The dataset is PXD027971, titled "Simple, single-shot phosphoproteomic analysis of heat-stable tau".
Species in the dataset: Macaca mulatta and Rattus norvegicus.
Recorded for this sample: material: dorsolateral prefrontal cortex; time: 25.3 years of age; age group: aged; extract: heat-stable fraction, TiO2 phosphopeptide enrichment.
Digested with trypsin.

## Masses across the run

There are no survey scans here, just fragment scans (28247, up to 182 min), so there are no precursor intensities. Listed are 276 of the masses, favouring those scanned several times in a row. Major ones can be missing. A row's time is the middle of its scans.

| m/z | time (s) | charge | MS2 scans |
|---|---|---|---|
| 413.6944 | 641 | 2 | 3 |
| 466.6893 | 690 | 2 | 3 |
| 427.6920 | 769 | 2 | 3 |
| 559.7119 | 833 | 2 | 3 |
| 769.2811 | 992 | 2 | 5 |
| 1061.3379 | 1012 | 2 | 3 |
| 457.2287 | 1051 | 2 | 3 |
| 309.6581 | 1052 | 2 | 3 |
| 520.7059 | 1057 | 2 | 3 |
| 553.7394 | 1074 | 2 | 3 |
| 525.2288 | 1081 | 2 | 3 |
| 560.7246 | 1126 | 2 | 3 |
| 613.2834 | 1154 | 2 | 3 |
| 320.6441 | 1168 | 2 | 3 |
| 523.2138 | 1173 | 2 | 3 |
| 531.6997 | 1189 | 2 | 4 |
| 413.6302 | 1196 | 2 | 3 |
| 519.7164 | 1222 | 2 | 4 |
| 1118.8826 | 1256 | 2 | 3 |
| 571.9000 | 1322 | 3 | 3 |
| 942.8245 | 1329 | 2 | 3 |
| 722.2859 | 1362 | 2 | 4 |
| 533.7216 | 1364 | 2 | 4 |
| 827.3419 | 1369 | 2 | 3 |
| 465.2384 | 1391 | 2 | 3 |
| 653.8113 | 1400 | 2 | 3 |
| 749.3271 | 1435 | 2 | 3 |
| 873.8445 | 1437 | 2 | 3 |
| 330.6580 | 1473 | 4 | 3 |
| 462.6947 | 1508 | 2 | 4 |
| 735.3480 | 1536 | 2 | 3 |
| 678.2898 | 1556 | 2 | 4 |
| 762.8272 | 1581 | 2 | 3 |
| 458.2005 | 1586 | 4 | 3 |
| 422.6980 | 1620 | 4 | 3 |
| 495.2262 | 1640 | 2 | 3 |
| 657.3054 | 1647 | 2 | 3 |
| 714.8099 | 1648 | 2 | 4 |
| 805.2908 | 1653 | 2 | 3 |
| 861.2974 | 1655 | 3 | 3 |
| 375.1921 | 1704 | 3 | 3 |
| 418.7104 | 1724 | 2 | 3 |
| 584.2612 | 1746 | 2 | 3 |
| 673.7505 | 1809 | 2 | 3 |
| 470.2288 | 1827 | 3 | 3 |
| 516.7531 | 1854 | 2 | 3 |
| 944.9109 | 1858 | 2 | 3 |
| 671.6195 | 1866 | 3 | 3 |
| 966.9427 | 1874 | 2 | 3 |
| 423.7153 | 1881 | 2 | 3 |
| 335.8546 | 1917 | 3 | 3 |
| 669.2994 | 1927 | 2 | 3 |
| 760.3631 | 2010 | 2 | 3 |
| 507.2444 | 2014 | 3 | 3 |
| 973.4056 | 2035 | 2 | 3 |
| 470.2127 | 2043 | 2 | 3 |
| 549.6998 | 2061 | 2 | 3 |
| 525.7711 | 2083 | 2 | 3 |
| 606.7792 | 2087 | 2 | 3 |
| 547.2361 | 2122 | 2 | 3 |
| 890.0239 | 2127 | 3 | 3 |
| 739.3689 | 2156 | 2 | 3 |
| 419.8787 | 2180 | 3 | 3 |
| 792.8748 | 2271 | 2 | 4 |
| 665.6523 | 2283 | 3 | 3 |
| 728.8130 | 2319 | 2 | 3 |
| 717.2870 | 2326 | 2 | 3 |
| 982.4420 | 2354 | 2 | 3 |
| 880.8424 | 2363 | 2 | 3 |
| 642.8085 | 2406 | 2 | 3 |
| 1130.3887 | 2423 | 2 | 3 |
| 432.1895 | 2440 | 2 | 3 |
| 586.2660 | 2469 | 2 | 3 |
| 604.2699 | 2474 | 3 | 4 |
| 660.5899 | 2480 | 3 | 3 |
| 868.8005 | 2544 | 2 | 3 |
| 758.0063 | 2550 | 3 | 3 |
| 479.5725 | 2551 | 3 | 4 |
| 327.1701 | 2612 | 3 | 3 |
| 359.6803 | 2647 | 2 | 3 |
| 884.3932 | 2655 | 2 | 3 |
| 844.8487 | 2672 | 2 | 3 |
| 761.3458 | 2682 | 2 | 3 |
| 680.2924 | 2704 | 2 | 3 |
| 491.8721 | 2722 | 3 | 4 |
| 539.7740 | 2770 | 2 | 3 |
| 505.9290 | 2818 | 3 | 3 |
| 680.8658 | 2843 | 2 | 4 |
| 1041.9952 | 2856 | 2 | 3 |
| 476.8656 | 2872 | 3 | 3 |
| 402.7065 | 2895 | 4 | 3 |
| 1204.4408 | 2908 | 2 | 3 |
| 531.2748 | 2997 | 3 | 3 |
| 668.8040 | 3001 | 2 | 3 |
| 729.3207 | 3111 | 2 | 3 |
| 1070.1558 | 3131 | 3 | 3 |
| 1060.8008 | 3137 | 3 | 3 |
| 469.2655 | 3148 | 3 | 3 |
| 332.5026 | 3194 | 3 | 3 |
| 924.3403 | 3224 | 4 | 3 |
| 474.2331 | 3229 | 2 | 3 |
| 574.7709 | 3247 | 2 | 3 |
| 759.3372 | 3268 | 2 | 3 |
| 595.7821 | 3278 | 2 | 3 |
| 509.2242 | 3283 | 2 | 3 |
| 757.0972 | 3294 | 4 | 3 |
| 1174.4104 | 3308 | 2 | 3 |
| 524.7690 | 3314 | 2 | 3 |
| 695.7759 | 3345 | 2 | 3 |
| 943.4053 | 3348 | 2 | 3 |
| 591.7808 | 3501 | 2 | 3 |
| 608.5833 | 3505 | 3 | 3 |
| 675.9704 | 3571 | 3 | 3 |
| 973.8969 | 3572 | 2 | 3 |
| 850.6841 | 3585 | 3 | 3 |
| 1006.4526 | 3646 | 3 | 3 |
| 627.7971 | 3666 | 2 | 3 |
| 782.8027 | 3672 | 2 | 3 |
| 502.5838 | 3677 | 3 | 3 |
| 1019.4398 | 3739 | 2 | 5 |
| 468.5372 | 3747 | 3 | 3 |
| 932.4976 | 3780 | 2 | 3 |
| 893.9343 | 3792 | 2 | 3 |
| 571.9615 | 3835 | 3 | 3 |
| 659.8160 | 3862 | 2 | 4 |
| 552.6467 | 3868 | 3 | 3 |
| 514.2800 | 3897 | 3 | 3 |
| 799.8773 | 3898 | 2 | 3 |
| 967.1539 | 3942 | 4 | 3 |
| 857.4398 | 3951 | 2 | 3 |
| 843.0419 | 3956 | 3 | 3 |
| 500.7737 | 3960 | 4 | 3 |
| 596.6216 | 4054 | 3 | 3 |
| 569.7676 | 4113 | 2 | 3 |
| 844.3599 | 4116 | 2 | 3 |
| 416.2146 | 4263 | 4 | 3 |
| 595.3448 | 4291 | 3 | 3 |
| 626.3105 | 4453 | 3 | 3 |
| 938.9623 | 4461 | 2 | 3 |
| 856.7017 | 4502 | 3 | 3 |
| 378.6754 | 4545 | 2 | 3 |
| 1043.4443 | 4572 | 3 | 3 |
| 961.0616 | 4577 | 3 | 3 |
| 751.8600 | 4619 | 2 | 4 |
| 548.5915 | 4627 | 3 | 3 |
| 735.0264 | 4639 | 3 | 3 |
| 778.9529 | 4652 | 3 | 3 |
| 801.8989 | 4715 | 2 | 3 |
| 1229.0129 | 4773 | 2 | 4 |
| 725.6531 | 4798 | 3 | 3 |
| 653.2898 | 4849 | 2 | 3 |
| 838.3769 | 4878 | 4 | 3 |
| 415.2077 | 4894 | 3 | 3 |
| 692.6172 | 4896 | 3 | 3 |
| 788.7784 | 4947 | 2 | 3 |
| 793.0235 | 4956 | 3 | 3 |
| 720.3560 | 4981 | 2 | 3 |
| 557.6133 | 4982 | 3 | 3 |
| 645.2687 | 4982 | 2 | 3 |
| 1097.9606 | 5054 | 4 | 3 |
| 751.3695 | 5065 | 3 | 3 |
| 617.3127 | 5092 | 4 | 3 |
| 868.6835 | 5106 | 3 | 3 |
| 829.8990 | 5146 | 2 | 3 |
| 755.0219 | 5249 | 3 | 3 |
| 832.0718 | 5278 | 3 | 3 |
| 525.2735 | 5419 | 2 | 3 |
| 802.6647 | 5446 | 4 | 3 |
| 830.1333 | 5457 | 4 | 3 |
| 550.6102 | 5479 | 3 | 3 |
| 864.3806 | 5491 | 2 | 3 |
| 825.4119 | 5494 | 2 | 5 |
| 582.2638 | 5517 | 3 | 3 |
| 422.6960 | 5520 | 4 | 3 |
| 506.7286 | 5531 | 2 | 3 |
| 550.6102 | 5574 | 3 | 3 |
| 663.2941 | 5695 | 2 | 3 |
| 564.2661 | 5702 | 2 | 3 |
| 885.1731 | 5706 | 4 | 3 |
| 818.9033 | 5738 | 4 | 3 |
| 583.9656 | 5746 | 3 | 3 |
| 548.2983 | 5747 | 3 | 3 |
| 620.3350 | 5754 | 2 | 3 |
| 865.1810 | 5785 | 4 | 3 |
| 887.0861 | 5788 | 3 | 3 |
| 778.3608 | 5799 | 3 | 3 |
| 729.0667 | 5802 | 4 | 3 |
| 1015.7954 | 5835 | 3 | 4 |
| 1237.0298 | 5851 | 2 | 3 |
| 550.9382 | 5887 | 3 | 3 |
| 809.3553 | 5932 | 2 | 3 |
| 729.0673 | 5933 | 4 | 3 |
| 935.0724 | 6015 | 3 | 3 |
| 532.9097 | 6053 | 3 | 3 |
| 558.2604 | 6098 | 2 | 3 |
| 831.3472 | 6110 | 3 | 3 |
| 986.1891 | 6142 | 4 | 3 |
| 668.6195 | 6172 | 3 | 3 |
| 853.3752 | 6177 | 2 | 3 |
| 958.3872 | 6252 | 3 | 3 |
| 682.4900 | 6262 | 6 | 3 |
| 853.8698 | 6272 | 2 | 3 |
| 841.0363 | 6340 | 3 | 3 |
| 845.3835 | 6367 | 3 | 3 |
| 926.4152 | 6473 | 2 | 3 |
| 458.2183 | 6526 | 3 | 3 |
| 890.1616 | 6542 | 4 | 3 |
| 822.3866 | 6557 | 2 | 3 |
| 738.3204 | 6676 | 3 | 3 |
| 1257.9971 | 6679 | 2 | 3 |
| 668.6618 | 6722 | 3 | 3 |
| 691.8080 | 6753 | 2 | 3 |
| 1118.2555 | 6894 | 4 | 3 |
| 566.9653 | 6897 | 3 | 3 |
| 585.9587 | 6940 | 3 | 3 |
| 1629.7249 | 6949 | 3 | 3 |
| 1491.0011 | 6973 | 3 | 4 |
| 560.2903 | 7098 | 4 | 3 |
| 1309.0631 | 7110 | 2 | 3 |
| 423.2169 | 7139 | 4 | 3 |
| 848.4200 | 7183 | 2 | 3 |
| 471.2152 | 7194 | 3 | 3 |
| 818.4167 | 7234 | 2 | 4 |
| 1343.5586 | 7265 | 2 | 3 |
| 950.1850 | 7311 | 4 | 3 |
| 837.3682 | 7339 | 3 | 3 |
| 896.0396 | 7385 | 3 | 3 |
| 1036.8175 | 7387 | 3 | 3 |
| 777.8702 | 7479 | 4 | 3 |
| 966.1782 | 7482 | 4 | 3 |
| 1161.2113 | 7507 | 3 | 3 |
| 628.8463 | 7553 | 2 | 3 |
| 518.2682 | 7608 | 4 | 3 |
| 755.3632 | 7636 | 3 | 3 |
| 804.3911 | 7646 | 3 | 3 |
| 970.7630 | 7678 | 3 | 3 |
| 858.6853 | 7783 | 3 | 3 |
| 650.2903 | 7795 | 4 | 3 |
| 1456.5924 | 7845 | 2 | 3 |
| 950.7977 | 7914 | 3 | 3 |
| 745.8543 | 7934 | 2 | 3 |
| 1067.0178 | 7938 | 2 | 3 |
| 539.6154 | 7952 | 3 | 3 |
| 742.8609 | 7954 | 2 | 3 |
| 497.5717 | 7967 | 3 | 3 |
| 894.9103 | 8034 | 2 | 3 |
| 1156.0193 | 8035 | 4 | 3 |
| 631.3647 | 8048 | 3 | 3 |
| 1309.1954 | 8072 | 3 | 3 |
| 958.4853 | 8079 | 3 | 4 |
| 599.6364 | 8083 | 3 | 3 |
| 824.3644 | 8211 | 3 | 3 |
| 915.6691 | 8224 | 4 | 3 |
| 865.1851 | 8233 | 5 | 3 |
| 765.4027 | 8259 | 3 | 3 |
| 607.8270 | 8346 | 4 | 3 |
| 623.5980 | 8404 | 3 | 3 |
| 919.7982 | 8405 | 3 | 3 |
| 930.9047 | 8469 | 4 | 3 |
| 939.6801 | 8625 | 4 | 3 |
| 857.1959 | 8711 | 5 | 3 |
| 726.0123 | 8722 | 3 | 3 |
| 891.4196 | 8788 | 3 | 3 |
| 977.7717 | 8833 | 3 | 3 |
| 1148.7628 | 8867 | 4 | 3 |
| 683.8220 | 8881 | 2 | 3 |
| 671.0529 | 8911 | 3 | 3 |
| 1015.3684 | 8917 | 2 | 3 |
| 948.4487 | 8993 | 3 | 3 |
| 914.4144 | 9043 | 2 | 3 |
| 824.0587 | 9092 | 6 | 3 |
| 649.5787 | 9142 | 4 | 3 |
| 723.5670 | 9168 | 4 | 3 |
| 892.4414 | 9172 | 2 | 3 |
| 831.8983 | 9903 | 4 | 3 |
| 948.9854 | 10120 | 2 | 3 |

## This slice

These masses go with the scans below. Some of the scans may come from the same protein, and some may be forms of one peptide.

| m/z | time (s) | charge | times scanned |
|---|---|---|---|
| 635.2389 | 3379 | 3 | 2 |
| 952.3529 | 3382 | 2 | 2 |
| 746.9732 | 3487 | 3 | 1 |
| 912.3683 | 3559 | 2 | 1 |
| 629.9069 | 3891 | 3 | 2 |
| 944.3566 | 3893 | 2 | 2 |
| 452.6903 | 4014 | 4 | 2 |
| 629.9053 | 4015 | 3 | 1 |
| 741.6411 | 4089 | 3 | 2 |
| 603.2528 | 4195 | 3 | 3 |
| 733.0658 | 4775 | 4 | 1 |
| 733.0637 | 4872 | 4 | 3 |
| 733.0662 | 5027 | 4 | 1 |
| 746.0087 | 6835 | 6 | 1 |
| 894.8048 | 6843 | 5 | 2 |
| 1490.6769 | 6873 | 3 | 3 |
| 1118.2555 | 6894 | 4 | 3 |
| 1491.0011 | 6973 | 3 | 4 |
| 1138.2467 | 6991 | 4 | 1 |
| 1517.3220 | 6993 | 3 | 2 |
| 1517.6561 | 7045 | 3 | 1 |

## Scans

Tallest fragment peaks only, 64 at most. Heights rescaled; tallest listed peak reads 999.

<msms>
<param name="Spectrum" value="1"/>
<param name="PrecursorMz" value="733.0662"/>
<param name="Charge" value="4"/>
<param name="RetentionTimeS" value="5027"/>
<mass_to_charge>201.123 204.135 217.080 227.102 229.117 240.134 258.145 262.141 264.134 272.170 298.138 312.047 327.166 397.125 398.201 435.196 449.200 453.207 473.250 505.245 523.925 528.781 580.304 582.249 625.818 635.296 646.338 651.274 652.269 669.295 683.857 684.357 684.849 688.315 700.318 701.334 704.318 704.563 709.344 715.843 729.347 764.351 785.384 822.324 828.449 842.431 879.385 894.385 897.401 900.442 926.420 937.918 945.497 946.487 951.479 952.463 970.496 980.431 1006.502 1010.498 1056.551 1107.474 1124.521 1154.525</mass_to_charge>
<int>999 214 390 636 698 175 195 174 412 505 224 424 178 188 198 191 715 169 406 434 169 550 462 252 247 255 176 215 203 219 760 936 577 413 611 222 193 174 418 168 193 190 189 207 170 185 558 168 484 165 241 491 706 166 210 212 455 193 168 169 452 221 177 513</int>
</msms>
Peak assignments: y2 204.135, y5 580.304, y6 709.344, y8 952.463, y9 2+ 505.245, y10 1124.521, y16 2+ 926.420, b2 217.080, b4 453.207, b5 582.249, b6 669.295, b8 897.401, b8 2+ 449.200, y10-NH3 1107.474, b3-H2O 298.138, b4-H2O 435.196, b6-H2O 651.274, b7-H2O 764.351, b8-H2O 879.385, b9-H3PO4 980.431
Ranking: {"ESVHESIDT(ph)M(ox)SPMHKN(deam)GDKEFQTGK": "moderate", "ESVHESIDTM(ox)S(ph)PMHKNGDKEFQTGK at M+1": "very weak"}
Source protein: Microtubule-associated protein (EGK_04746, G7N8T0)

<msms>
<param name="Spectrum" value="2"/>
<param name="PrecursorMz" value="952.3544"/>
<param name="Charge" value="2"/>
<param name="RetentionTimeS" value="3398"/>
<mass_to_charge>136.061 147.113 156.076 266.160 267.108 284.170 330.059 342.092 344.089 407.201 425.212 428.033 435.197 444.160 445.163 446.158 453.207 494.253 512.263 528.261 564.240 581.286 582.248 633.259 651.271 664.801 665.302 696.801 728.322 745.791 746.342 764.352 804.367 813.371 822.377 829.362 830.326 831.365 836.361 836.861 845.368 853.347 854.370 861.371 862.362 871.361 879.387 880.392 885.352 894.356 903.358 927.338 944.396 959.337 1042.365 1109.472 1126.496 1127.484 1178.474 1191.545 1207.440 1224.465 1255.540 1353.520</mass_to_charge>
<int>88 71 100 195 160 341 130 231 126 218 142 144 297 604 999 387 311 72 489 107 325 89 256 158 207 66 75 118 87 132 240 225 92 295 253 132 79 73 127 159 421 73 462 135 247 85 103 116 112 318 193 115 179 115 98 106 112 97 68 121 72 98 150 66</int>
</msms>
Peak assignments: y1 147.113, y2 284.170, y4 512.263, y7 927.338, y8 1042.365, b4 453.207, b5 582.248, y2-H2O 266.160, y4-H2O 494.253, y5-H3PO4 581.286, y6-H3PO4 728.322, y7-H3PO4 829.362, y8-H3PO4 944.396, y10-H3PO4 1224.465, y11-H3PO4 1353.520, y12-H3PO4 2+ 745.791, b4-H2O 435.197, b5-H2O 564.240, b6-H3PO4 651.271, b7-H3PO4 764.352, b8-H3PO4 879.387, b8-H2O 959.337, a4 425.212, precursor-H3PO4 2+ 903.358, b8-H3PO4 iso1 880.392
Ranking: {"ESVHES(ph)IDTM(ox)S(ph)PMHK": "strong"}
Source protein: Microtubule-associated protein (EGK_04746, G7N8T0)

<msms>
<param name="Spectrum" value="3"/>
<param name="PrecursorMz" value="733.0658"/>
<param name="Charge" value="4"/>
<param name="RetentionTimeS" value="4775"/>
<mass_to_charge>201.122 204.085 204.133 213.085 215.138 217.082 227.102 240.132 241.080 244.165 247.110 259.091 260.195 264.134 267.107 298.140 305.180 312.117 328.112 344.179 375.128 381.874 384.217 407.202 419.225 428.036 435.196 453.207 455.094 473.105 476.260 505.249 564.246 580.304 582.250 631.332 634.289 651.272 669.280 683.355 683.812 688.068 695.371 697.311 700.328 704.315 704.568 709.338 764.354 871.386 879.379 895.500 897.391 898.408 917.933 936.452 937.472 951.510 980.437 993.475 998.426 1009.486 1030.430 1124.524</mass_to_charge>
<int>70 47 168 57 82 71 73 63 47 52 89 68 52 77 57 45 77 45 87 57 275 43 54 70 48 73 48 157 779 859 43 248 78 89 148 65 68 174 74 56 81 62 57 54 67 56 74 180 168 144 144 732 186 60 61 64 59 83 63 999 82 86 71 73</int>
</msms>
Peak assignments: y2 204.133, y3 305.180, y5 580.304, y6 709.338, y7 2+ 419.225, y9 1009.486, y9 2+ 505.249, y10 1124.524, b2 217.082, b4 453.207, b5 582.250, b6 669.280, b8 897.391, b9 998.426, b3-H2O 298.140, b4-H2O 435.196, b5-H2O 564.246, b6-H2O 651.272, b7-H2O 764.354, b8-H2O 879.379, b9-H2O 980.437
Ranking: {"ESVHESIDTM(ox)S(ph)PMHKN(deam)GDKEFQTGK": "moderate"}
Source protein: Microtubule-associated protein (EGK_04746, G7N8T0), if the peptide is right

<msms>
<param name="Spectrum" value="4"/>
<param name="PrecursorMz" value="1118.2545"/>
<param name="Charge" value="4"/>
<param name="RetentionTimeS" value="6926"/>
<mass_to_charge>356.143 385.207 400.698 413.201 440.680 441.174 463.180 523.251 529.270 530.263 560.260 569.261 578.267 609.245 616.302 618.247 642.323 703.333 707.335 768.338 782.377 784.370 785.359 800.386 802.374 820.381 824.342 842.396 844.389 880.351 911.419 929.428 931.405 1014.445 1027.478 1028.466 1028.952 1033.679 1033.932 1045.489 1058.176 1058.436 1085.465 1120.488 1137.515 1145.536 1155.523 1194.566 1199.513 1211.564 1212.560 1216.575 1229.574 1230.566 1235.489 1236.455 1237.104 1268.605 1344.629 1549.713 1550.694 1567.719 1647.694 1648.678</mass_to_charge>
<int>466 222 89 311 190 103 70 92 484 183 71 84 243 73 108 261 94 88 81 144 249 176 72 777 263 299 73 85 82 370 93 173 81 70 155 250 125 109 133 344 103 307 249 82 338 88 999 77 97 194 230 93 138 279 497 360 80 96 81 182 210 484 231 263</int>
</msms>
Peak assignments: y4 529.270, y5 616.302, y6 703.333, y7 800.386, y7 2+ 400.698, y8 929.428, y10 1155.523, y10 2+ 578.267, y11 1268.605, y14 1567.719, y14 2+ 784.370, y21 2+ 1199.513, b7 820.381, b9 1045.489, b9 2+ 523.251, b11 1229.574, y7-H2O 782.377, y8-H2O 911.419, y10-H2O 1137.515, y10-H2O 2+ 569.261, y14-H2O 1549.713, y14-NH3 1550.694, b7-H2O 802.374, b9-H2O 1027.478, b9-NH3 1028.466, b11-H2O 1211.564, int PEE 356.143, int PSDL 413.201, int YPSD 463.180, b11-H2O iso1 1212.560
Ranking: {"EFQTGKEPQPSPPAQETGYS(ph)TLAQSYPSDLPEEPSSPQER": "very weak", "EFQTGKEPQPSPPAQETGYST(ph)LAQSYPSDLPEEPSSPQER": "very weak", "EFQTGKEPQPSPPAQET(ph)GYSTLAQSYPSDLPEEPSSPQER": "very weak", "EFQTGKEPQPSPPAQETGYSTLAQS(ph)YPSDLPEEPSSPQER": "very weak"}
The doubt is over which residue is modified.
Source protein: Microtubule-associated protein (EGK_04746, G7N8T0), if the peptide is right

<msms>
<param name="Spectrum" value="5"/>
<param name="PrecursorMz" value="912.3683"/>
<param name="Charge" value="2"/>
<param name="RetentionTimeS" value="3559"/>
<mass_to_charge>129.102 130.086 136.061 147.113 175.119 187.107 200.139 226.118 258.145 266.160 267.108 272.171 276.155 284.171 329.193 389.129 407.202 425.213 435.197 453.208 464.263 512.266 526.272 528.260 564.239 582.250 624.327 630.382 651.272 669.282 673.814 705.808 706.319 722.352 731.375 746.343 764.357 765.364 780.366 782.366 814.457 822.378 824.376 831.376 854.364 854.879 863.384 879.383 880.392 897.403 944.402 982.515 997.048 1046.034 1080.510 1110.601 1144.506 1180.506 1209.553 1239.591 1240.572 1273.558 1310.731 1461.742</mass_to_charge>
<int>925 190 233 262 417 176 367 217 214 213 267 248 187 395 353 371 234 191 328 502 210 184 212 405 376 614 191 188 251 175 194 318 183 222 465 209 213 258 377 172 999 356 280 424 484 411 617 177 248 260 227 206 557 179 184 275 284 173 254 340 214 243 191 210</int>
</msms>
Against scan 2, this peptide measures about 79.97 Da lighter. The peaks in common include scan 2's b4, b5, y1 and y2.
Peak assignments: y1 147.113, y2 284.171, y4 528.260, b4 453.208, b5 582.250, b6 669.282, b7 782.366, y1-H2O 129.102, y1-NH3 130.086, y2-H2O 266.160, y4-CH4SO 464.263, y8-H3PO4 944.402, y10-H3PO4 1144.506, y11-H3PO4 1273.558, y12-H3PO4 2+ 705.808, b4-H2O 435.197, b5-H2O 564.239, b6-H2O 651.272, b7-H2O 764.357, b8-H2O 879.383, a4 425.213, precursor-H3PO4 2+ 863.384
Ranking: {"ESVHESIDTMS(ph)PM(ox)HK": "weak", "ESVHESIDT(ph)MSPM(ox)HK": "weak"}
The doubt is over which residue is modified.
Source protein: Microtubule-associated protein (EGK_04746, G7N8T0)

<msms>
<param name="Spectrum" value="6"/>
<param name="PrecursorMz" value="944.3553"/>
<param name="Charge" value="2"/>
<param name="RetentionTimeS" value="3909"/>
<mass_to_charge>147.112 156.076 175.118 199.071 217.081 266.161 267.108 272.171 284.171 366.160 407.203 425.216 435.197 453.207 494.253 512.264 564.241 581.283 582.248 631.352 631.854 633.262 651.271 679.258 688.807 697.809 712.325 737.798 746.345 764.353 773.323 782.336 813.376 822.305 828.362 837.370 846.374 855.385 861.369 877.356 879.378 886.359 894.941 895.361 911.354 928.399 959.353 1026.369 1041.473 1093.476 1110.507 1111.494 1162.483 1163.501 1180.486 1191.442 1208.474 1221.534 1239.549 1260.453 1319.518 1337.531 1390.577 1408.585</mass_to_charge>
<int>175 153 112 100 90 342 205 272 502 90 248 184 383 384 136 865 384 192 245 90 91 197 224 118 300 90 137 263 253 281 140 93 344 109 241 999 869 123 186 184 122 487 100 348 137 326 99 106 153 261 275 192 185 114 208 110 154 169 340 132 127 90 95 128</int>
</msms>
Relative to scan 2, this peptide measures about 16.00 Da lighter. Recurring here: scan 2's b4, b5, y1, y2 and y4. Shifted by that mass: that scan's y7 to 911.354, y8 to 1026.369.
Peak assignments: y1 147.112, y2 284.171, y4 512.264, y5 679.258, y7 911.354, y8 1026.369, b2 217.081, b4 453.207, b5 582.248, y2-H2O 266.161, y4-H2O 494.253, y5-H3PO4 581.283, y6-H3PO4 712.325, y7-H3PO4 813.376, y8-H3PO4 928.399, y9-H3PO4 1041.473, y10-H3PO4 1208.474, y11-H3PO4 1337.531, y12-H3PO4 2+ 737.798, b2-H2O 199.071, b4-H2O 435.197, b5-H2O 564.241, b6-H3PO4 651.271, b7-H3PO4 764.353, b8-H3PO4 879.378, b8-H2O 959.353, b10-H2O 1191.442, b14-H3PO4 2+ 822.305, a4 425.216, precursor-H3PO4 2+ 895.361, int HE 267.108, int PMH 366.160
Ranking: {"ESVHES(ph)IDTMS(ph)PMHK": "very strong"}
Source protein: Microtubule-associated protein (EGK_04746, G7N8T0)

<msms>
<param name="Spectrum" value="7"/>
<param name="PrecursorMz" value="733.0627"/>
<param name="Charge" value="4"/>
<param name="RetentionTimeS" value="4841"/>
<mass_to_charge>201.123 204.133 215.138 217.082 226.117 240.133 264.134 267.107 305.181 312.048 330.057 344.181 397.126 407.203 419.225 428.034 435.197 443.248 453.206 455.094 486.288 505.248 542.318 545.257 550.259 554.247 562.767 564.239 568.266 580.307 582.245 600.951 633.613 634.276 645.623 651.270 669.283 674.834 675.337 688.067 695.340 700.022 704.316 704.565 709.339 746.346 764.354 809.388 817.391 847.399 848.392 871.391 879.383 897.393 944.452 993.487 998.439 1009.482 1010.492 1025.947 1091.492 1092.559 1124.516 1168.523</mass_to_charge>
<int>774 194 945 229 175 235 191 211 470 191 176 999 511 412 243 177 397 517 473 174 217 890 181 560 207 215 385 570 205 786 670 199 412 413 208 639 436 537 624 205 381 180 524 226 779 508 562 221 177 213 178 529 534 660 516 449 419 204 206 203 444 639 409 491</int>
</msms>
Relative to scan 6, this peptide measures about 1041.53 Da heavier. The peaks in common include that scan's b2, b4 and b5.
Peak assignments: y2 204.133, y3 305.181, y5 580.307, y6 709.339, y7 2+ 419.225, y9 1009.482, y9 2+ 505.248, y10 1124.516, y10 2+ 562.767, y12 2+ 695.340, y14 2+ 809.388, b2 217.082, b4 453.206, b5 582.245, b6 669.283, b8 897.393, b9 998.439, y10-NH3 2+ 554.247, b4-H2O 435.197, b5-H2O 564.239, b6-H2O 651.270, b7-H2O 764.354, b8-H2O 879.383, int SI 201.123, int HE 267.107, y9 iso1 1010.492
Ranking: {"ESVHESIDTM(ox)S(ph)PMHKN(deam)GDKEFQTGK": "strong"}
Source protein: Microtubule-associated protein (EGK_04746, G7N8T0)

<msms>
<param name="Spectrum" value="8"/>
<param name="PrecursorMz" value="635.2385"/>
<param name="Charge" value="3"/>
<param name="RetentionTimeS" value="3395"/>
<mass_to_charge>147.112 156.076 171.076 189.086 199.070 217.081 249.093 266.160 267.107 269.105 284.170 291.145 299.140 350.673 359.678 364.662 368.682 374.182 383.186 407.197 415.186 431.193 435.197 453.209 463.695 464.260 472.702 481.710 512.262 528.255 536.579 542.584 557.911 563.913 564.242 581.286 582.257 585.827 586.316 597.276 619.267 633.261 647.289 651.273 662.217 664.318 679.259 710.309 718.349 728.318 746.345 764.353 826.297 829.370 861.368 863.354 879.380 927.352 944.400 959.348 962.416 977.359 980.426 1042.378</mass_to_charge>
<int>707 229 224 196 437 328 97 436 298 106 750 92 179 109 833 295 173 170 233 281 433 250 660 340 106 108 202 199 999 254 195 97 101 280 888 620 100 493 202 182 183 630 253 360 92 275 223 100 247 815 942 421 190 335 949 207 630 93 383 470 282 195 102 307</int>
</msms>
The same neutral mass as scan 2, in a different charge state and at about the same time. Shared peaks include that scan's b4, b5, y1, y2, y4, y7 and y8.
Peak assignments: y1 147.112, y2 284.170, y4 512.262, y5 679.259, y6 826.297, y7 927.352, y8 1042.378, b2 217.081, b4 453.209, b5 582.257, b8 977.359, y2-H2O 266.160, y5-H3PO4 581.286, y5-H3PO4 2+ 291.145, y6-H3PO4 728.318, y6-H3PO4 2+ 364.662, y7-H3PO4 829.370, y7-H3PO4 2+ 415.186, y8-H3PO4 944.400, y8-H3PO4 2+ 472.702, b2-H2O 199.070, b4-H2O 435.197, b5-H2O 564.242, b6-H3PO4 651.273, b7-H3PO4 764.353, b8-H3PO4 879.380, b8-H2O 959.348, b9-H3PO4 980.426, a2 189.086, int HE 267.107, int MH 269.105
Ranking: {"ESVHES(ph)IDTM(ox)S(ph)PMHK": "strong", "ES(ph)VHESIDTM(ox)S(ph)PMHK": "very weak"}
The doubt is over which residue is modified.
Source protein: Microtubule-associated protein (EGK_04746, G7N8T0)

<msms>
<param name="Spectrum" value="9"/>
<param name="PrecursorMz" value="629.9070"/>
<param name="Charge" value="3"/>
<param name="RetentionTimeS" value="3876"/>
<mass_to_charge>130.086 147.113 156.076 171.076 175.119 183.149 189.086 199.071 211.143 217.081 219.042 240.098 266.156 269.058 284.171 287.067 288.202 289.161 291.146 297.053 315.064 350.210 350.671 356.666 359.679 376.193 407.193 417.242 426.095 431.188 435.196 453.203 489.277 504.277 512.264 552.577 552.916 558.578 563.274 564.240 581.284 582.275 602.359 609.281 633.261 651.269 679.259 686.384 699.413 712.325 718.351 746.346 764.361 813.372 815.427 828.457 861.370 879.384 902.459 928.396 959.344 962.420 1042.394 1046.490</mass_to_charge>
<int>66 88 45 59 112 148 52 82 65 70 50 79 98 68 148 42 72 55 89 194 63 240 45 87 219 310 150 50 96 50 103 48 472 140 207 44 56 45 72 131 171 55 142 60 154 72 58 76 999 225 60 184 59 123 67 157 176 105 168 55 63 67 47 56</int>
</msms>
Same neutral mass as scan 6, at another charge. Shared peaks include that scan's b2, b4, y1, y2, y4 and y5.
Peak assignments: y1 147.113, y2 284.171, y4 512.264, y5 679.259, b2 217.081, b4 453.203, y1-NH3 130.086, y5-H3PO4 581.284, y5-H3PO4 2+ 291.146, y6-H3PO4 712.325, y6-H3PO4 2+ 356.666, y7-H3PO4 813.372, y7-H3PO4 2+ 407.193, y8-H3PO4 928.396, b2-H2O 199.071, b4-H2O 435.196, b5-H2O 564.240, b6-H3PO4 651.269, b7-H3PO4 764.361, b8-H3PO4 879.384, b8-H2O 959.344, a2 189.086
Ranking: {"ESVHES(ph)IDTMS(ph)PMHK": "strong", "ES(ph)VHESIDTMS(ph)PMHK": "very weak"}
The doubt is over which residue is modified.
Source protein: Microtubule-associated protein (EGK_04746, G7N8T0)

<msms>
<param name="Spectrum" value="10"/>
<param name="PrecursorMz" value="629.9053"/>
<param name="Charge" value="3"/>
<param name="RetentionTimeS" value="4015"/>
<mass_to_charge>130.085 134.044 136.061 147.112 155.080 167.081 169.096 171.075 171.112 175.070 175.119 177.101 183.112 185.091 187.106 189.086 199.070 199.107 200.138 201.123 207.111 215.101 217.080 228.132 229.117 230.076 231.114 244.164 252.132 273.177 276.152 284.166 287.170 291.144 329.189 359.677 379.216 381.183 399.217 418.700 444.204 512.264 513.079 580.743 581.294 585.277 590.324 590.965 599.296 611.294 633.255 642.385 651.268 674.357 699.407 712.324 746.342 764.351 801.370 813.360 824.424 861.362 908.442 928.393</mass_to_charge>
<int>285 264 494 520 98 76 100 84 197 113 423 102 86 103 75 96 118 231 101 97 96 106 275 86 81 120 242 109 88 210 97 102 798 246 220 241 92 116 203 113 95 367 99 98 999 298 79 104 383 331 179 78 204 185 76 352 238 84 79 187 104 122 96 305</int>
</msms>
The same neutral mass as scan 6, at another charge, but 2 min later. Recurring here: that scan's b2, y1, y2 and y4.
Peak assignments: y1 147.112, y2 284.166, y4 512.264, b2 217.080, y1-NH3 130.085, y5-H3PO4 581.294, y5-H3PO4 2+ 291.144, y6-H3PO4 712.324, y7-H3PO4 813.360, y8-H3PO4 928.393, b2-H2O 199.070, b6-H3PO4 651.268, b7-H3PO4 764.351, a2 189.086
Ranking: {"ESVHES(ph)IDTMS(ph)PMHK": "strong", "ES(ph)VHESIDTMS(ph)PMHK": "very weak"}
The doubt is over which residue is modified.
Source protein: Microtubule-associated protein (EGK_04746, G7N8T0)

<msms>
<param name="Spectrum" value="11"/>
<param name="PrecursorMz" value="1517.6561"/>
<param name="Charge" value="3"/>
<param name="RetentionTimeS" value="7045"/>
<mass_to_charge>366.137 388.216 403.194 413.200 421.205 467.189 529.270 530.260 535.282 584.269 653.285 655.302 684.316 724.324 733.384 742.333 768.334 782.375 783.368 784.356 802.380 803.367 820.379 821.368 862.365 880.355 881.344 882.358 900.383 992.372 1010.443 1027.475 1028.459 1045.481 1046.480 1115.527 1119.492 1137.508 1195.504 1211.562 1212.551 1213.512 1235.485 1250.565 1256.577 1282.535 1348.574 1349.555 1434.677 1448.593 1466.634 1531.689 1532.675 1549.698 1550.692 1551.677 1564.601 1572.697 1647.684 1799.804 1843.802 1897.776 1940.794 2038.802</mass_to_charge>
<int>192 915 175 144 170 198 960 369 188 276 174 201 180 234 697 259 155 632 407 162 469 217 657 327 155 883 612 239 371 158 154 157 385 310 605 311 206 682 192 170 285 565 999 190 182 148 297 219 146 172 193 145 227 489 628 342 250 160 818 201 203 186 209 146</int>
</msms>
Peak assignments: y4 529.270, y7 880.355, y10 1235.485, y11 1348.574, y14 1647.684, y16 1897.776, b7 820.379, b9 1045.481, y7-H3PO4 782.375, y8-NH3 992.372, y10-H3PO4 1137.508, y14-H3PO4 1549.698, y16-H3PO4 1799.804, b9-H2O 1027.475, b9-NH3 1028.459, b11-H3PO4 1211.562, int PSDL 413.200, int PAQETG 584.269, b9 iso1 1046.480, y14-H3PO4 iso1 1550.692
Ranking: {"EFQTGKEPQPS(ph)PPAQETGYSTLAQSYPSDLPEEPSS(ph)PQER at M+1": "weak", "EFQTGKEPQPS(ph)PPAQETGYSTLAQSYPSDLPEEPS(ph)SPQER at M+1": "very weak", "EFQTGKEPQPSPPAQETGYS(ph)TLAQSYPSDLPEEPSS(ph)PQER at M+1": "very weak", "EFQTGKEPQPSPPAQET(ph)GYSTLAQSYPSDLPEEPSS(ph)PQER at M+1": "very weak"}
The doubt is over which residue is modified.
Source protein: Microtubule-associated protein (EGK_04746, G7N8T0), if the peptide is right

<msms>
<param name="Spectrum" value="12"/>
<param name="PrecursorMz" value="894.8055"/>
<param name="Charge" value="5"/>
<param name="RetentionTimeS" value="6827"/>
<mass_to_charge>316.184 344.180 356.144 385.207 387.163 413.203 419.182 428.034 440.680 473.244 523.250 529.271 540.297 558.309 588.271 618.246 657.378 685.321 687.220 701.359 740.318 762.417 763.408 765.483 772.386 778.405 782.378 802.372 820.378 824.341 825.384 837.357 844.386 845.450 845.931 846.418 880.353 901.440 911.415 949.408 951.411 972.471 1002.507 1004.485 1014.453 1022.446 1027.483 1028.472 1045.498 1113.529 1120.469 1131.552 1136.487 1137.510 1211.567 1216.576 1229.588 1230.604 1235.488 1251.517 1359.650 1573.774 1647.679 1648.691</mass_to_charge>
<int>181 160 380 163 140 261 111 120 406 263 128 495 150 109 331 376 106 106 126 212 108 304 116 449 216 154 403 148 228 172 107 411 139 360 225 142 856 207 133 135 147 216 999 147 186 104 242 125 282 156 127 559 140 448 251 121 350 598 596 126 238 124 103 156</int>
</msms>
Peak assignments: y4 529.271, y7 880.353, y7 2+ 440.680, y10 1235.488, y10 2+ 618.246, y14 1647.679, y14 2+ 824.341, y16 2+ 949.408, b7 820.378, b9 1045.498, b9 2+ 523.250, b11 1229.588, y6-H3PO4 685.321, y7-H3PO4 782.378, y8-H3PO4 911.415, y10-H3PO4 1137.510, b3-H2O 387.163, b7-H2O 802.372, b9-H2O 1027.483, b9-NH3 1028.472, b11-H2O 1211.567, int PEE 356.144, int PSDL 413.203, y14 iso1 1648.691
Ranking: {"EFQTGKEPQPSPPAQETGYSTLAQSYPSDLPEEPSS(ph)PQER": "moderate", "EFQTGKEPQPSPPAQETGYSTLAQSYPSDLPEEPS(ph)SPQER": "very weak"}
The doubt is over which residue is modified.
Source protein: Microtubule-associated protein (EGK_04746, G7N8T0)
Another precursor seems to contribute: TITLEVEPSDTIENVK, charge 2, m/z 894.47; its peaks: b3 316.184, b5 558.309, b6 657.378, y9 1002.507, y10 1131.552

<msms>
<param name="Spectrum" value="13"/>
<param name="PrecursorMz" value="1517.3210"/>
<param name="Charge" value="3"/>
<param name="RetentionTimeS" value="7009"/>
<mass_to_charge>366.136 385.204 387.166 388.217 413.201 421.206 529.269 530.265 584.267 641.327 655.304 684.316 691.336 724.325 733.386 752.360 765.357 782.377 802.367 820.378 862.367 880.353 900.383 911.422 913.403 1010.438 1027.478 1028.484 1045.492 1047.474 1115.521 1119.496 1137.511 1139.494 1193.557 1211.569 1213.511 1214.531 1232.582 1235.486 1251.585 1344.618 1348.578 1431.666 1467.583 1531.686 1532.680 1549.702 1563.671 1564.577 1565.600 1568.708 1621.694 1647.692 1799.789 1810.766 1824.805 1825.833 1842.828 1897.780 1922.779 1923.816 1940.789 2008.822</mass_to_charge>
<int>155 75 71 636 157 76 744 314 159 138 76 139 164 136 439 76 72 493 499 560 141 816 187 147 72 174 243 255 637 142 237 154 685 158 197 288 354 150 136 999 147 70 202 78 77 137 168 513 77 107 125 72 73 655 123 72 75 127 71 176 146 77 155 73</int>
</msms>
Peak assignments: y4 529.269, y7 880.353, y10 1235.486, y11 1348.578, y14 1647.692, y15 1810.766, y16 1897.780, b6 691.336, b7 820.378, b9 1045.492, y7-H3PO4 782.377, y8-H3PO4 911.422, y10-H3PO4 1137.511, y14-H3PO4 1549.702, y16-H3PO4 1799.789, y17-NH3 2008.822, y28-H2O 2+ 1563.671, b3-H2O 387.166, b7-H2O 802.367, b9-H2O 1027.478, b9-NH3 1028.484, b11-H3PO4 1211.569, int PSDL 413.201, int PAQETG 584.267
Ranking: {"EFQTGKEPQPS(ph)PPAQETGYSTLAQSYPSDLPEEPSS(ph)PQER": "moderate", "EFQTGKEPQPS(ph)PPAQETGYSTLAQSYPSDLPEEPS(ph)SPQER": "very weak"}
The doubt is over which residue is modified.
Source protein: Microtubule-associated protein (EGK_04746, G7N8T0), if the peptide is right

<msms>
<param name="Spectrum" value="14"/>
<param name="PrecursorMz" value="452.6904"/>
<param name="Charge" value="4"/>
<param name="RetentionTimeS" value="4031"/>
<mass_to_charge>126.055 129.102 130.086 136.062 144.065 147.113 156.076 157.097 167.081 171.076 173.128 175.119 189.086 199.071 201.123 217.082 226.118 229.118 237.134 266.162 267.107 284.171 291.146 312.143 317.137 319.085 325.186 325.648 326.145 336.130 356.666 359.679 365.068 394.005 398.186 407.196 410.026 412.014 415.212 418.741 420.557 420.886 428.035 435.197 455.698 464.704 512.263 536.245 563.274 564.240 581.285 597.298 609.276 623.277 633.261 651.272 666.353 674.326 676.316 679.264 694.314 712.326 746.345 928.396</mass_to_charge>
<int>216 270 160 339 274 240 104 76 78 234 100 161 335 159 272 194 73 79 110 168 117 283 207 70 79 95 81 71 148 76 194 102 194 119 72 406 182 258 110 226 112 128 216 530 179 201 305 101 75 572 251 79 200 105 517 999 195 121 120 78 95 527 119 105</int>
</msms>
Relative to scan 10, this peptide measures about 79.96 Da lighter. Shared peaks include that scan's b2, y1, y2 and y4.
Peak assignments: y1 147.113, y2 284.171, y3 415.212, y4 512.263, y5 679.264, b2 217.082, y1-H2O 129.102, y1-NH3 130.086, y2-H2O 266.162, y3-NH3 398.186, y5-H3PO4 581.285, y5-H3PO4 2+ 291.146, y6-H3PO4 712.326, y6-H3PO4 2+ 356.666, y8-H3PO4 928.396, y8-H3PO4 2+ 464.704, b2-H2O 199.071, b4-H2O 435.197, b5-H2O 564.240, b6-H2O 651.272, a2 189.086, int SI-CO 173.128, int SI 201.123, int ID 229.118, int VH 237.134, int HE 267.107
Ranking: {"ESVHESIDTMS(ph)PMHK": "very strong"}
Source protein: Microtubule-associated protein (EGK_04746, G7N8T0)

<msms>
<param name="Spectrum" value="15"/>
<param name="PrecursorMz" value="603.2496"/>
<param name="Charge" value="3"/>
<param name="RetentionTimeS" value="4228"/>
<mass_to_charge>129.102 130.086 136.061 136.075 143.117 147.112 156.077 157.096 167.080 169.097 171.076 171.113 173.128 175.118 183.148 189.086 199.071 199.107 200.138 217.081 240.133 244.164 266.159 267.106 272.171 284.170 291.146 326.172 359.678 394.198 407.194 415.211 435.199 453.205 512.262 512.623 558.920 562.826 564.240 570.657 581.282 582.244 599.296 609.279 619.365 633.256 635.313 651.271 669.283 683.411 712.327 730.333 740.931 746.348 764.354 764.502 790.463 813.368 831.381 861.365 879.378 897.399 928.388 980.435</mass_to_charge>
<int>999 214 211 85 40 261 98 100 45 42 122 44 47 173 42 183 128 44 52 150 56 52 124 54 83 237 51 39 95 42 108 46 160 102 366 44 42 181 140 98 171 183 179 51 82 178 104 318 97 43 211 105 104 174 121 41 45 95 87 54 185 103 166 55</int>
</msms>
The same neutral mass as scan 14, at another charge, but 3 min later. The peaks in common include scan 14's b2, y1, y2, y3 and y4.
Peak assignments: y1 147.112, y2 284.170, y3 415.211, y4 512.262, b2 217.081, b4 453.205, b5 582.244, b6 669.283, b8 897.399, y1-H2O 129.102, y1-NH3 130.086, y2-H2O 266.159, y5-H3PO4 581.282, y5-H3PO4 2+ 291.146, y6-H3PO4 712.327, y7-H3PO4 813.368, y7-H3PO4 2+ 407.194, y8-H3PO4 928.388, b2-H2O 199.071, b4-H2O 435.199, b5-H2O 564.240, b6-H2O 651.271, b7-H2O 764.354, b8-H2O 879.378, b9-H2O 980.435, a2 189.086, int HE 267.106
Ranking: {"ESVHESIDTMS(ph)PMHK": "moderate", "ESVHESIDT(ph)MSPMHK": "very weak"}
The doubt is over which residue is modified.
Source protein: Microtubule-associated protein (EGK_04746, G7N8T0)

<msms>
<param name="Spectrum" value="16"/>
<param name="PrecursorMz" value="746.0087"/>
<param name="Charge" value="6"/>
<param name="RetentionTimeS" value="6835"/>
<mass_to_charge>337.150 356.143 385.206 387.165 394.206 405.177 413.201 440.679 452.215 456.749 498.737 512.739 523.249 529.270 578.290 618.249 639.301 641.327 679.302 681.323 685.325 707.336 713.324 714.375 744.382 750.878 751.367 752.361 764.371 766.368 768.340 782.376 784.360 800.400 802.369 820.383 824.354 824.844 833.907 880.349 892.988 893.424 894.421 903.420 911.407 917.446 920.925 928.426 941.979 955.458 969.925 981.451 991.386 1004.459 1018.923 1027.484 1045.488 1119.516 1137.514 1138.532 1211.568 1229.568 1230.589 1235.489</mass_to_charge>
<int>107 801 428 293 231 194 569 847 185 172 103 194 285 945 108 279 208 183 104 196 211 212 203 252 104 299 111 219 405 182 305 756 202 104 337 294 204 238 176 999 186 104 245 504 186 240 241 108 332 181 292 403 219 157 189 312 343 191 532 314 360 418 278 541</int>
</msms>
Peak assignments: y4 529.270, y7 880.349, y7 2+ 440.679, y10 1235.489, y10 2+ 618.249, y14 2+ 824.354, b3 405.177, b7 820.383, b8 917.446, b9 1045.488, b9 2+ 523.249, b11 1229.568, b18 2+ 955.458, y6-H3PO4 685.325, y7-H3PO4 782.376, y8-H3PO4 911.407, y8-H2O 991.386, y10-H3PO4 1137.514, b3-H2O 387.165, b7-H2O 802.369, b9-H2O 1027.484, b11-H2O 1211.568, int PEE 356.143, int PPAQ 394.206, int PSDL 413.201, int EPQP 452.215, int PSPPAQ 578.290
Ranking: {"EFQTGKEPQPSPPAQETGYSTLAQSYPSDLPEEPSS(ph)PQER at M+1": "moderate", "EFQTGKEPQPSPPAQETGYSTLAQSYPSDLPEEPS(ph)SPQER at M+1": "very weak"}
The doubt is over which residue is modified.
Source protein: Microtubule-associated protein (EGK_04746, G7N8T0)

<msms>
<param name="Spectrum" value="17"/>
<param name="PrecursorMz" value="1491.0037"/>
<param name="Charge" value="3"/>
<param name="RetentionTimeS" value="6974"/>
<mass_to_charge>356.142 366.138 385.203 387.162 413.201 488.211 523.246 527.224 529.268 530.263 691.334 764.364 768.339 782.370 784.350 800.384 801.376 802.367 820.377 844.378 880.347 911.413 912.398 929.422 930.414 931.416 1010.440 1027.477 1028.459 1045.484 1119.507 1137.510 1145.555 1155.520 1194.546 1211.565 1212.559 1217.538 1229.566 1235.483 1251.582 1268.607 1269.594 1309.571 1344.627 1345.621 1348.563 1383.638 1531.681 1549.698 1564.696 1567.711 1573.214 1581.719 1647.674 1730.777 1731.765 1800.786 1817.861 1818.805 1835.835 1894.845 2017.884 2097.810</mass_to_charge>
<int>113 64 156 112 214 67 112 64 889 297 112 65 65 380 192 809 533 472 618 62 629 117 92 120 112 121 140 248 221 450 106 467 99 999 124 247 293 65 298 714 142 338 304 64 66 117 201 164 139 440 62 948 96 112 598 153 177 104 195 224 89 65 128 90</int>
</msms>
Peak assignments: y4 529.268, y7 800.384, y8 929.422, y10 1155.520, y11 1268.607, y12 1383.638, y14 1567.711, y14 2+ 784.350, y15 1730.777, y23 2+ 1309.571, b6 691.334, b7 820.377, b9 1045.484, b9 2+ 523.246, b11 1229.566, y7-H2O 782.370, y8-H2O 911.413, y8-NH3 912.398, y10-H2O 1137.510, y11-NH3 1251.582, y14-H2O 1549.698, y16-NH3 1800.786, b3-H2O 387.162, b4-H2O 488.211, b7-H2O 802.367, b9-H2O 1027.477, b9-NH3 1028.459, b11-H2O 1211.565, b11-NH3 1212.559, b17-NH3 1835.835, int PEE 356.142, int PSDL 413.201
Ranking: {"EFQTGKEPQPSPPAQETGYS(ph)TLAQSYPSDLPEEPSSPQER at M+1": "very weak", "EFQTGKEPQPSPPAQET(ph)GYSTLAQSYPSDLPEEPSSPQER at M+1": "very weak", "EFQTGKEPQPSPPAQETGYSTLAQS(ph)YPSDLPEEPSSPQER at M+1": "very weak", "EFQTGKEPQPSPPAQETGYST(ph)LAQSYPSDLPEEPSSPQER at M+1": "very weak"}
The doubt is over which residue is modified.
Source protein: Microtubule-associated protein (EGK_04746, G7N8T0), if the peptide is right

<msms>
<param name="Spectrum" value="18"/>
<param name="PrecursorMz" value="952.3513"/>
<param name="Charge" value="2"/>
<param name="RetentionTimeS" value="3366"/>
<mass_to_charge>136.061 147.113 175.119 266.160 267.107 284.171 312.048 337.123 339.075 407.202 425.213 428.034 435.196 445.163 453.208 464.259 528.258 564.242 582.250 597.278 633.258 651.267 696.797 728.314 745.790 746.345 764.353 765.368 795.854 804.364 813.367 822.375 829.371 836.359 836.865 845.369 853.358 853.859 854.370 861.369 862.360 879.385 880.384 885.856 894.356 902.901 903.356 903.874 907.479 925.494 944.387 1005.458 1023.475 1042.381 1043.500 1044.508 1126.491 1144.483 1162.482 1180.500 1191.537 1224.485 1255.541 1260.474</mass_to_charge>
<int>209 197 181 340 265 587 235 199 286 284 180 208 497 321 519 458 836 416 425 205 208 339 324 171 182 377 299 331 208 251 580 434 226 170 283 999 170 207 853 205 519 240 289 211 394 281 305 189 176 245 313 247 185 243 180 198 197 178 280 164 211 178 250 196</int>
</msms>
Same neutral mass as scan 8, at another charge and at about the same time. A modification may sit on another residue here, which would move the fragments between the two sites. The peaks in common include scan 8's b4, b5, y1 and y2.
Peak assignments: y1 147.113, y2 284.171, y4 528.258, b4 453.208, b5 582.250, y2-H2O 266.160, y4-CH4SO 464.259, y5-H3PO4 597.278, y6-H3PO4 728.314, y7-H3PO4 829.371, y8-H3PO4 944.387, y10-H3PO4 1224.485, y12-H3PO4 2+ 745.790, b4-H2O 435.196, b5-H2O 564.242, b6-H3PO4 651.267, b7-H3PO4 764.353, b8-H3PO4 879.385, a4 425.213, precursor-H3PO4 2+ 903.356
Ranking: {"ESVHES(ph)IDTMS(ph)PM(ox)HK": "very strong"}
Source protein: Microtubule-associated protein (EGK_04746, G7N8T0)

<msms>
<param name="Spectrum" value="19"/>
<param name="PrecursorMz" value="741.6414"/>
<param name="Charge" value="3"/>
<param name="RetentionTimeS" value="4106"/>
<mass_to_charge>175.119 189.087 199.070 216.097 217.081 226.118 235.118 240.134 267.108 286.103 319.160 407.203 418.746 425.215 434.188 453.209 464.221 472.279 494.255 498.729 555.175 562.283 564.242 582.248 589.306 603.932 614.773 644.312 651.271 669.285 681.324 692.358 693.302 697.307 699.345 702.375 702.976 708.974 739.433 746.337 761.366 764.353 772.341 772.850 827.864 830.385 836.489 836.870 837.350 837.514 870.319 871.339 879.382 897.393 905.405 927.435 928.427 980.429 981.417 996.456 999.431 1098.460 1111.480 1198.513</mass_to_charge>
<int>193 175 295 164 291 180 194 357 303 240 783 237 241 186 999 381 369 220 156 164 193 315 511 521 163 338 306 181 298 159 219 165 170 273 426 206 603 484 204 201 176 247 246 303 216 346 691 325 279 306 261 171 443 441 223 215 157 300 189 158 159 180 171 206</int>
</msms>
Against scan 6, this peptide measures about 335.21 Da heavier. The peaks in common include that scan's b2, b4 and b5.
Peak assignments: y3 319.160, y4 434.188, y5 562.283, y6 699.345, y7 830.385, y8 927.435, y8 2+ 464.221, b2 217.081, b4 453.209, b5 582.248, b6 669.285, b8 897.393, y9-H3PO4 996.456, y9-H3PO4 2+ 498.729, y11-H3PO4 2+ 614.773, y14-H3PO4 2+ 772.341, y15-H3PO4 2+ 836.870, y16-H3PO4 2+ 905.405, b2-H2O 199.070, b5-H2O 564.242, b6-H2O 651.271, b7-H2O 764.353, b8-H2O 879.382, b9-H2O 980.429, b10-H2O 1111.480, b11-H3PO4 1198.513, a2 189.087, a4 425.215, int HE 267.108, int PMHK 494.255, y14-H3PO4 2+ iso1 772.850
Ranking: {"ESVHESIDTMS(ph)PMHKN(deam)GDK": "strong"}
Source protein: Microtubule-associated protein (EGK_04746, G7N8T0)

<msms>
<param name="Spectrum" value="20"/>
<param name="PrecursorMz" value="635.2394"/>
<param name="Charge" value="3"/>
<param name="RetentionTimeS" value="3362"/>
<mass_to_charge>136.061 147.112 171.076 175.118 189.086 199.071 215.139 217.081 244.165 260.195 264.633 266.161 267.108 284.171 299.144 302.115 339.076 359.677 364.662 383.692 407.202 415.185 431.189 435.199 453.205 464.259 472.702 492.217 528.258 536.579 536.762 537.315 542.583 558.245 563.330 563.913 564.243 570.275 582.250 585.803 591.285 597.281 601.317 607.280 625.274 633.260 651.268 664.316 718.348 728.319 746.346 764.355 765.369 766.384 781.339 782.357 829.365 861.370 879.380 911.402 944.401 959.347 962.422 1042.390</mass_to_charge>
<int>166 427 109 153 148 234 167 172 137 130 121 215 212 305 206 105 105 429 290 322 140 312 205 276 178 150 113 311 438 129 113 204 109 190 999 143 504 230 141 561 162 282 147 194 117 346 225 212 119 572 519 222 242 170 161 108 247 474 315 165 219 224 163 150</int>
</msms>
Same neutral mass as scan 2, at another charge. A modification may sit on another residue here, which would move the fragments between the two sites. Shared peaks include that scan's b4, b5, y1 and y2.
Peak assignments: y1 147.112, y2 284.171, y4 528.258, y4 2+ 264.633, b2 217.081, b4 453.205, b5 582.250, y2-H2O 266.161, y4-CH4SO 464.259, y5-H3PO4 597.281, y5-H3PO4 2+ 299.144, y6-H3PO4 728.319, y6-H3PO4 2+ 364.662, y7-H3PO4 829.365, y7-H3PO4 2+ 415.185, y8-H3PO4 944.401, y8-H3PO4 2+ 472.702, b2-H2O 199.071, b4-H2O 435.199, b5-H2O 564.243, b6-H3PO4 651.268, b7-H3PO4 764.355, b8-H3PO4 879.380, b8-H2O 959.347, a2 189.086, int HE 267.108
Ranking: {"ESVHES(ph)IDTMS(ph)PM(ox)HK": "very strong"}
Source protein: Microtubule-associated protein (EGK_04746, G7N8T0)

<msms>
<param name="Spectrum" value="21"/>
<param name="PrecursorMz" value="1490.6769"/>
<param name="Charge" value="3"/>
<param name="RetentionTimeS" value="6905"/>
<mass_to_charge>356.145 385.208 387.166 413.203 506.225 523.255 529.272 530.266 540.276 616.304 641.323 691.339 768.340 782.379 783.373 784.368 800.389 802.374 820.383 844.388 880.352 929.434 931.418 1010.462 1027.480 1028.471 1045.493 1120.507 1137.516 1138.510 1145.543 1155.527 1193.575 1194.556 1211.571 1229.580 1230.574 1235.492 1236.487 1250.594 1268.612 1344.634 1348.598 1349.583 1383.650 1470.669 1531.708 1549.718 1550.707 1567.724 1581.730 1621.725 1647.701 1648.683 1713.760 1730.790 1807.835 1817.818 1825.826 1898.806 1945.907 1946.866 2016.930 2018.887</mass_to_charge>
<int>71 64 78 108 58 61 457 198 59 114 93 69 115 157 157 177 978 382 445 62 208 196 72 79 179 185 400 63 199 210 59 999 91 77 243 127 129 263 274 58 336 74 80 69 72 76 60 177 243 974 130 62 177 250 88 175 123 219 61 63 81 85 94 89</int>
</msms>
Peak assignments: y4 529.272, y5 616.304, y7 800.389, y8 929.434, y10 1155.527, y11 1268.612, y12 1383.650, y13 1470.669, y14 1567.724, y14 2+ 784.368, y15 1730.790, y16 1817.818, y18 2016.930, y33 2+ 1825.826, b4 506.225, b6 691.339, b7 820.383, b9 1045.493, b9 2+ 523.255, b11 1229.580, y7-H2O 782.379, y10-H2O 1137.516, y10-NH3 1138.510, y11-H2O 1250.594, y14-H2O 1549.718, y14-NH3 1550.707, y15-NH3 1713.760, b3-H2O 387.166, b7-H2O 802.374, b9-H2O 1027.480, b9-NH3 1028.471, b11-H2O 1211.571, int PEE 356.145, int PSDL 413.203, b11 iso1 1230.574
Ranking: {"EFQTGKEPQPSPPAQETGYS(ph)TLAQSYPSDLPEEPSSPQER": "very weak", "EFQTGKEPQPSPPAQET(ph)GYSTLAQSYPSDLPEEPSSPQER": "very weak", "EFQTGKEPQPSPPAQETGYST(ph)LAQSYPSDLPEEPSSPQER": "very weak", "EFQTGKEPQPS(ph)PPAQETGYSTLAQSYPSDLPEEPSSPQER": "very weak"}
The doubt is over which residue is modified.
Source protein: Microtubule-associated protein (EGK_04746, G7N8T0)

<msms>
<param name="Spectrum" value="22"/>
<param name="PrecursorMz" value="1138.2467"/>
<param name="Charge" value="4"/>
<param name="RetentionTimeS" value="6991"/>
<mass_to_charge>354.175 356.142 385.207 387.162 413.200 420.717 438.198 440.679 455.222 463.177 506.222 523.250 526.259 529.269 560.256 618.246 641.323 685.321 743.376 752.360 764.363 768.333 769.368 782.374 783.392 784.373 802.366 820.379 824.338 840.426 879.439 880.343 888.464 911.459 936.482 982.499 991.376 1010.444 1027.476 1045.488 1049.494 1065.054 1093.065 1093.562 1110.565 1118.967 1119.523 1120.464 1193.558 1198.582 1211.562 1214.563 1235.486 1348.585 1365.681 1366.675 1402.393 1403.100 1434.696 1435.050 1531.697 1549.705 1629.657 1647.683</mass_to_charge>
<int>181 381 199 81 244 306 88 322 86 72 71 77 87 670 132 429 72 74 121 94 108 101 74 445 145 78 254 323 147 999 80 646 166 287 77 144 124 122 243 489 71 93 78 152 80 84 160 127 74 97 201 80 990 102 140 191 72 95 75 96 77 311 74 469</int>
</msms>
Peak assignments: y4 529.269, y7 880.343, y7 2+ 440.679, y10 1235.486, y10 2+ 618.246, y14 1647.683, y14 2+ 824.338, b4 506.222, b7 820.379, b9 1045.488, b9 2+ 523.250, b20 2+ 1120.464, y6-H3PO4 685.321, y7-H3PO4 782.374, y8-H2O 991.376, y14-H3PO4 1549.705, y14-H2O 1629.657, b3-H2O 387.162, b7-H2O 802.366, b9-H2O 1027.476, b11-H3PO4 1211.562, int PEE 356.142, int PSDL 413.200, int YPSD 463.177
Ranking: {"EFQTGKEPQPS(ph)PPAQETGYSTLAQSYPSDLPEEPSS(ph)PQER": "moderate", "EFQTGKEPQPS(ph)PPAQETGYSTLAQSYPSDLPEEPS(ph)SPQER": "very weak"}
The doubt is over which residue is modified.
Source protein: Microtubule-associated protein (EGK_04746, G7N8T0), if the peptide is right

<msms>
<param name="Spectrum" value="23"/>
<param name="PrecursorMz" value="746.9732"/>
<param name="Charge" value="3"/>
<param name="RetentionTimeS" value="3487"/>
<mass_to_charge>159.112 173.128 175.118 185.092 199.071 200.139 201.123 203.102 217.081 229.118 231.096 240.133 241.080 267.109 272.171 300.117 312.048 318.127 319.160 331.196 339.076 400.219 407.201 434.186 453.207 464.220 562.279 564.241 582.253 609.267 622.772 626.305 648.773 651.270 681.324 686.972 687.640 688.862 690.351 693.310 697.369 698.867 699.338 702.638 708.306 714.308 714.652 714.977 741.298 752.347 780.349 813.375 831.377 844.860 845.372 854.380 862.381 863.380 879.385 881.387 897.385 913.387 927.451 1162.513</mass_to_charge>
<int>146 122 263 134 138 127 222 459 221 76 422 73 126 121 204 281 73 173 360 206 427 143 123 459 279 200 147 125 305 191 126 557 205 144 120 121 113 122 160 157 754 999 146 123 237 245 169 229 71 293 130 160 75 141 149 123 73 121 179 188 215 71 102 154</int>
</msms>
Against scan 19, this peptide measures about 16.00 Da heavier. Recurring here: scan 19's b4, b5, b8, y3, y4, y5, y6 and y8 2+.
Peak assignments: y3 319.160, y4 434.186, y5 562.279, y6 699.338, y8 2+ 464.220, b2 217.081, b4 453.207, b5 582.253, b8 897.385, y6-H2O 681.324, y11-H3PO4 2+ 622.772, y14-H3PO4 2+ 780.349, y15-H3PO4 2+ 844.860, y16-H3PO4 2+ 913.387, b2-H2O 199.071, b5-H2O 564.241, b6-H2O 651.270, b8-H2O 879.385, b15-H3PO4 2+ 854.380, precursor-H3PO4 3+ 714.308, precursor-NH3 3+ 741.298
Ranking: {"ESVHESIDTM(ox)S(ph)PMHKN(deam)GDK": "weak"}
Source protein: Microtubule-associated protein (EGK_04746, G7N8T0), if the peptide is right

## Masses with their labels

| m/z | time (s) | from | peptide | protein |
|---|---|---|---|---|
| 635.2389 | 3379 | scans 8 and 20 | ESVHES(ph)IDTMS(ph)PM(ox)HK | Microtubule-associated protein (G7N8T0) |
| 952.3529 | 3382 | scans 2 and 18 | ESVHES(ph)IDTMS(ph)PM(ox)HK | Microtubule-associated protein (G7N8T0) |
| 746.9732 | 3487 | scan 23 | ESVHESIDTM(ox)S(ph)PMHKN(deam)GDK (uncertain) | Microtubule-associated protein (G7N8T0), if the peptide is right |
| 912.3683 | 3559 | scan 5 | ESVHESIDTMS(ph)PM(ox)HK (site uncertain) | Microtubule-associated protein (G7N8T0) |
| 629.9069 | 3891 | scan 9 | ESVHES(ph)IDTMS(ph)PMHK (site uncertain) | Microtubule-associated protein (G7N8T0) |
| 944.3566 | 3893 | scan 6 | ESVHES(ph)IDTMS(ph)PMHK | Microtubule-associated protein (G7N8T0) |
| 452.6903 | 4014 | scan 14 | ESVHESIDTMS(ph)PMHK | Microtubule-associated protein (G7N8T0) |
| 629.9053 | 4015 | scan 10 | ESVHES(ph)IDTMS(ph)PMHK (site uncertain) | Microtubule-associated protein (G7N8T0) |
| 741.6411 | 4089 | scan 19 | ESVHESIDTMS(ph)PMHKN(deam)GDK | Microtubule-associated protein (G7N8T0) |
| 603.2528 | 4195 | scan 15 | ESVHESIDTMS(ph)PMHK (site uncertain) | Microtubule-associated protein (G7N8T0) |
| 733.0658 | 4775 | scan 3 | ESVHESIDTM(ox)S(ph)PMHKN(deam)GDKEFQTGK (uncertain) | Microtubule-associated protein (G7N8T0), if the peptide is right |
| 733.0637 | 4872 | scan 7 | ESVHESIDTM(ox)S(ph)PMHKN(deam)GDKEFQTGK | Microtubule-associated protein (G7N8T0) |
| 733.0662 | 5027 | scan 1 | ESVHESIDT(ph)M(ox)SPMHKN(deam)GDKEFQTGK (modification uncertain) | Microtubule-associated protein (G7N8T0) |
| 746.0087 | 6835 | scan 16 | EFQTGKEPQPSPPAQETGYSTLAQSYPSDLPEEPSS(ph)PQER at M+1 (site uncertain) | Microtubule-associated protein (G7N8T0) |
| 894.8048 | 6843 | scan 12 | EFQTGKEPQPSPPAQETGYSTLAQSYPSDLPEEPSS(ph)PQER (site uncertain) | Microtubule-associated protein (G7N8T0) |
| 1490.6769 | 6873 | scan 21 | EFQTGKEPQPSPPAQETGYS(ph)TLAQSYPSDLPEEPSSPQER (site uncertain) | Microtubule-associated protein (G7N8T0) |
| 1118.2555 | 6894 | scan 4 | EFQTGKEPQPSPPAQETGYS(ph)TLAQSYPSDLPEEPSSPQER (only a guess) | Microtubule-associated protein (G7N8T0), if the peptide is right |
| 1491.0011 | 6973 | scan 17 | EFQTGKEPQPSPPAQETGYS(ph)TLAQSYPSDLPEEPSSPQER at M+1 (only a guess) | Microtubule-associated protein (G7N8T0), if the peptide is right |
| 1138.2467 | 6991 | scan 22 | EFQTGKEPQPS(ph)PPAQETGYSTLAQSYPSDLPEEPSS(ph)PQER (uncertain) | Microtubule-associated protein (G7N8T0), if the peptide is right |
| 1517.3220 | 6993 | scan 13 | EFQTGKEPQPS(ph)PPAQETGYSTLAQSYPSDLPEEPSS(ph)PQER (uncertain) | Microtubule-associated protein (G7N8T0), if the peptide is right |
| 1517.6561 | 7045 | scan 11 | EFQTGKEPQPS(ph)PPAQETGYSTLAQSYPSDLPEEPSS(ph)PQER at M+1 (only a guess) | Microtubule-associated protein (G7N8T0), if the peptide is right |

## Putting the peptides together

- Scans 1, 2, 5, 6, 7, 8, 9, 10, 12, 14, 15, 16, 18, 19, 20 and 21: 4 peptides of Microtubule-associated protein (EGK_04746, G7N8T0). These scans cover residues 600-658 of its 1827 residues. Scans 3, 4, 11, 13, 17, 22 and 23 may belong here too.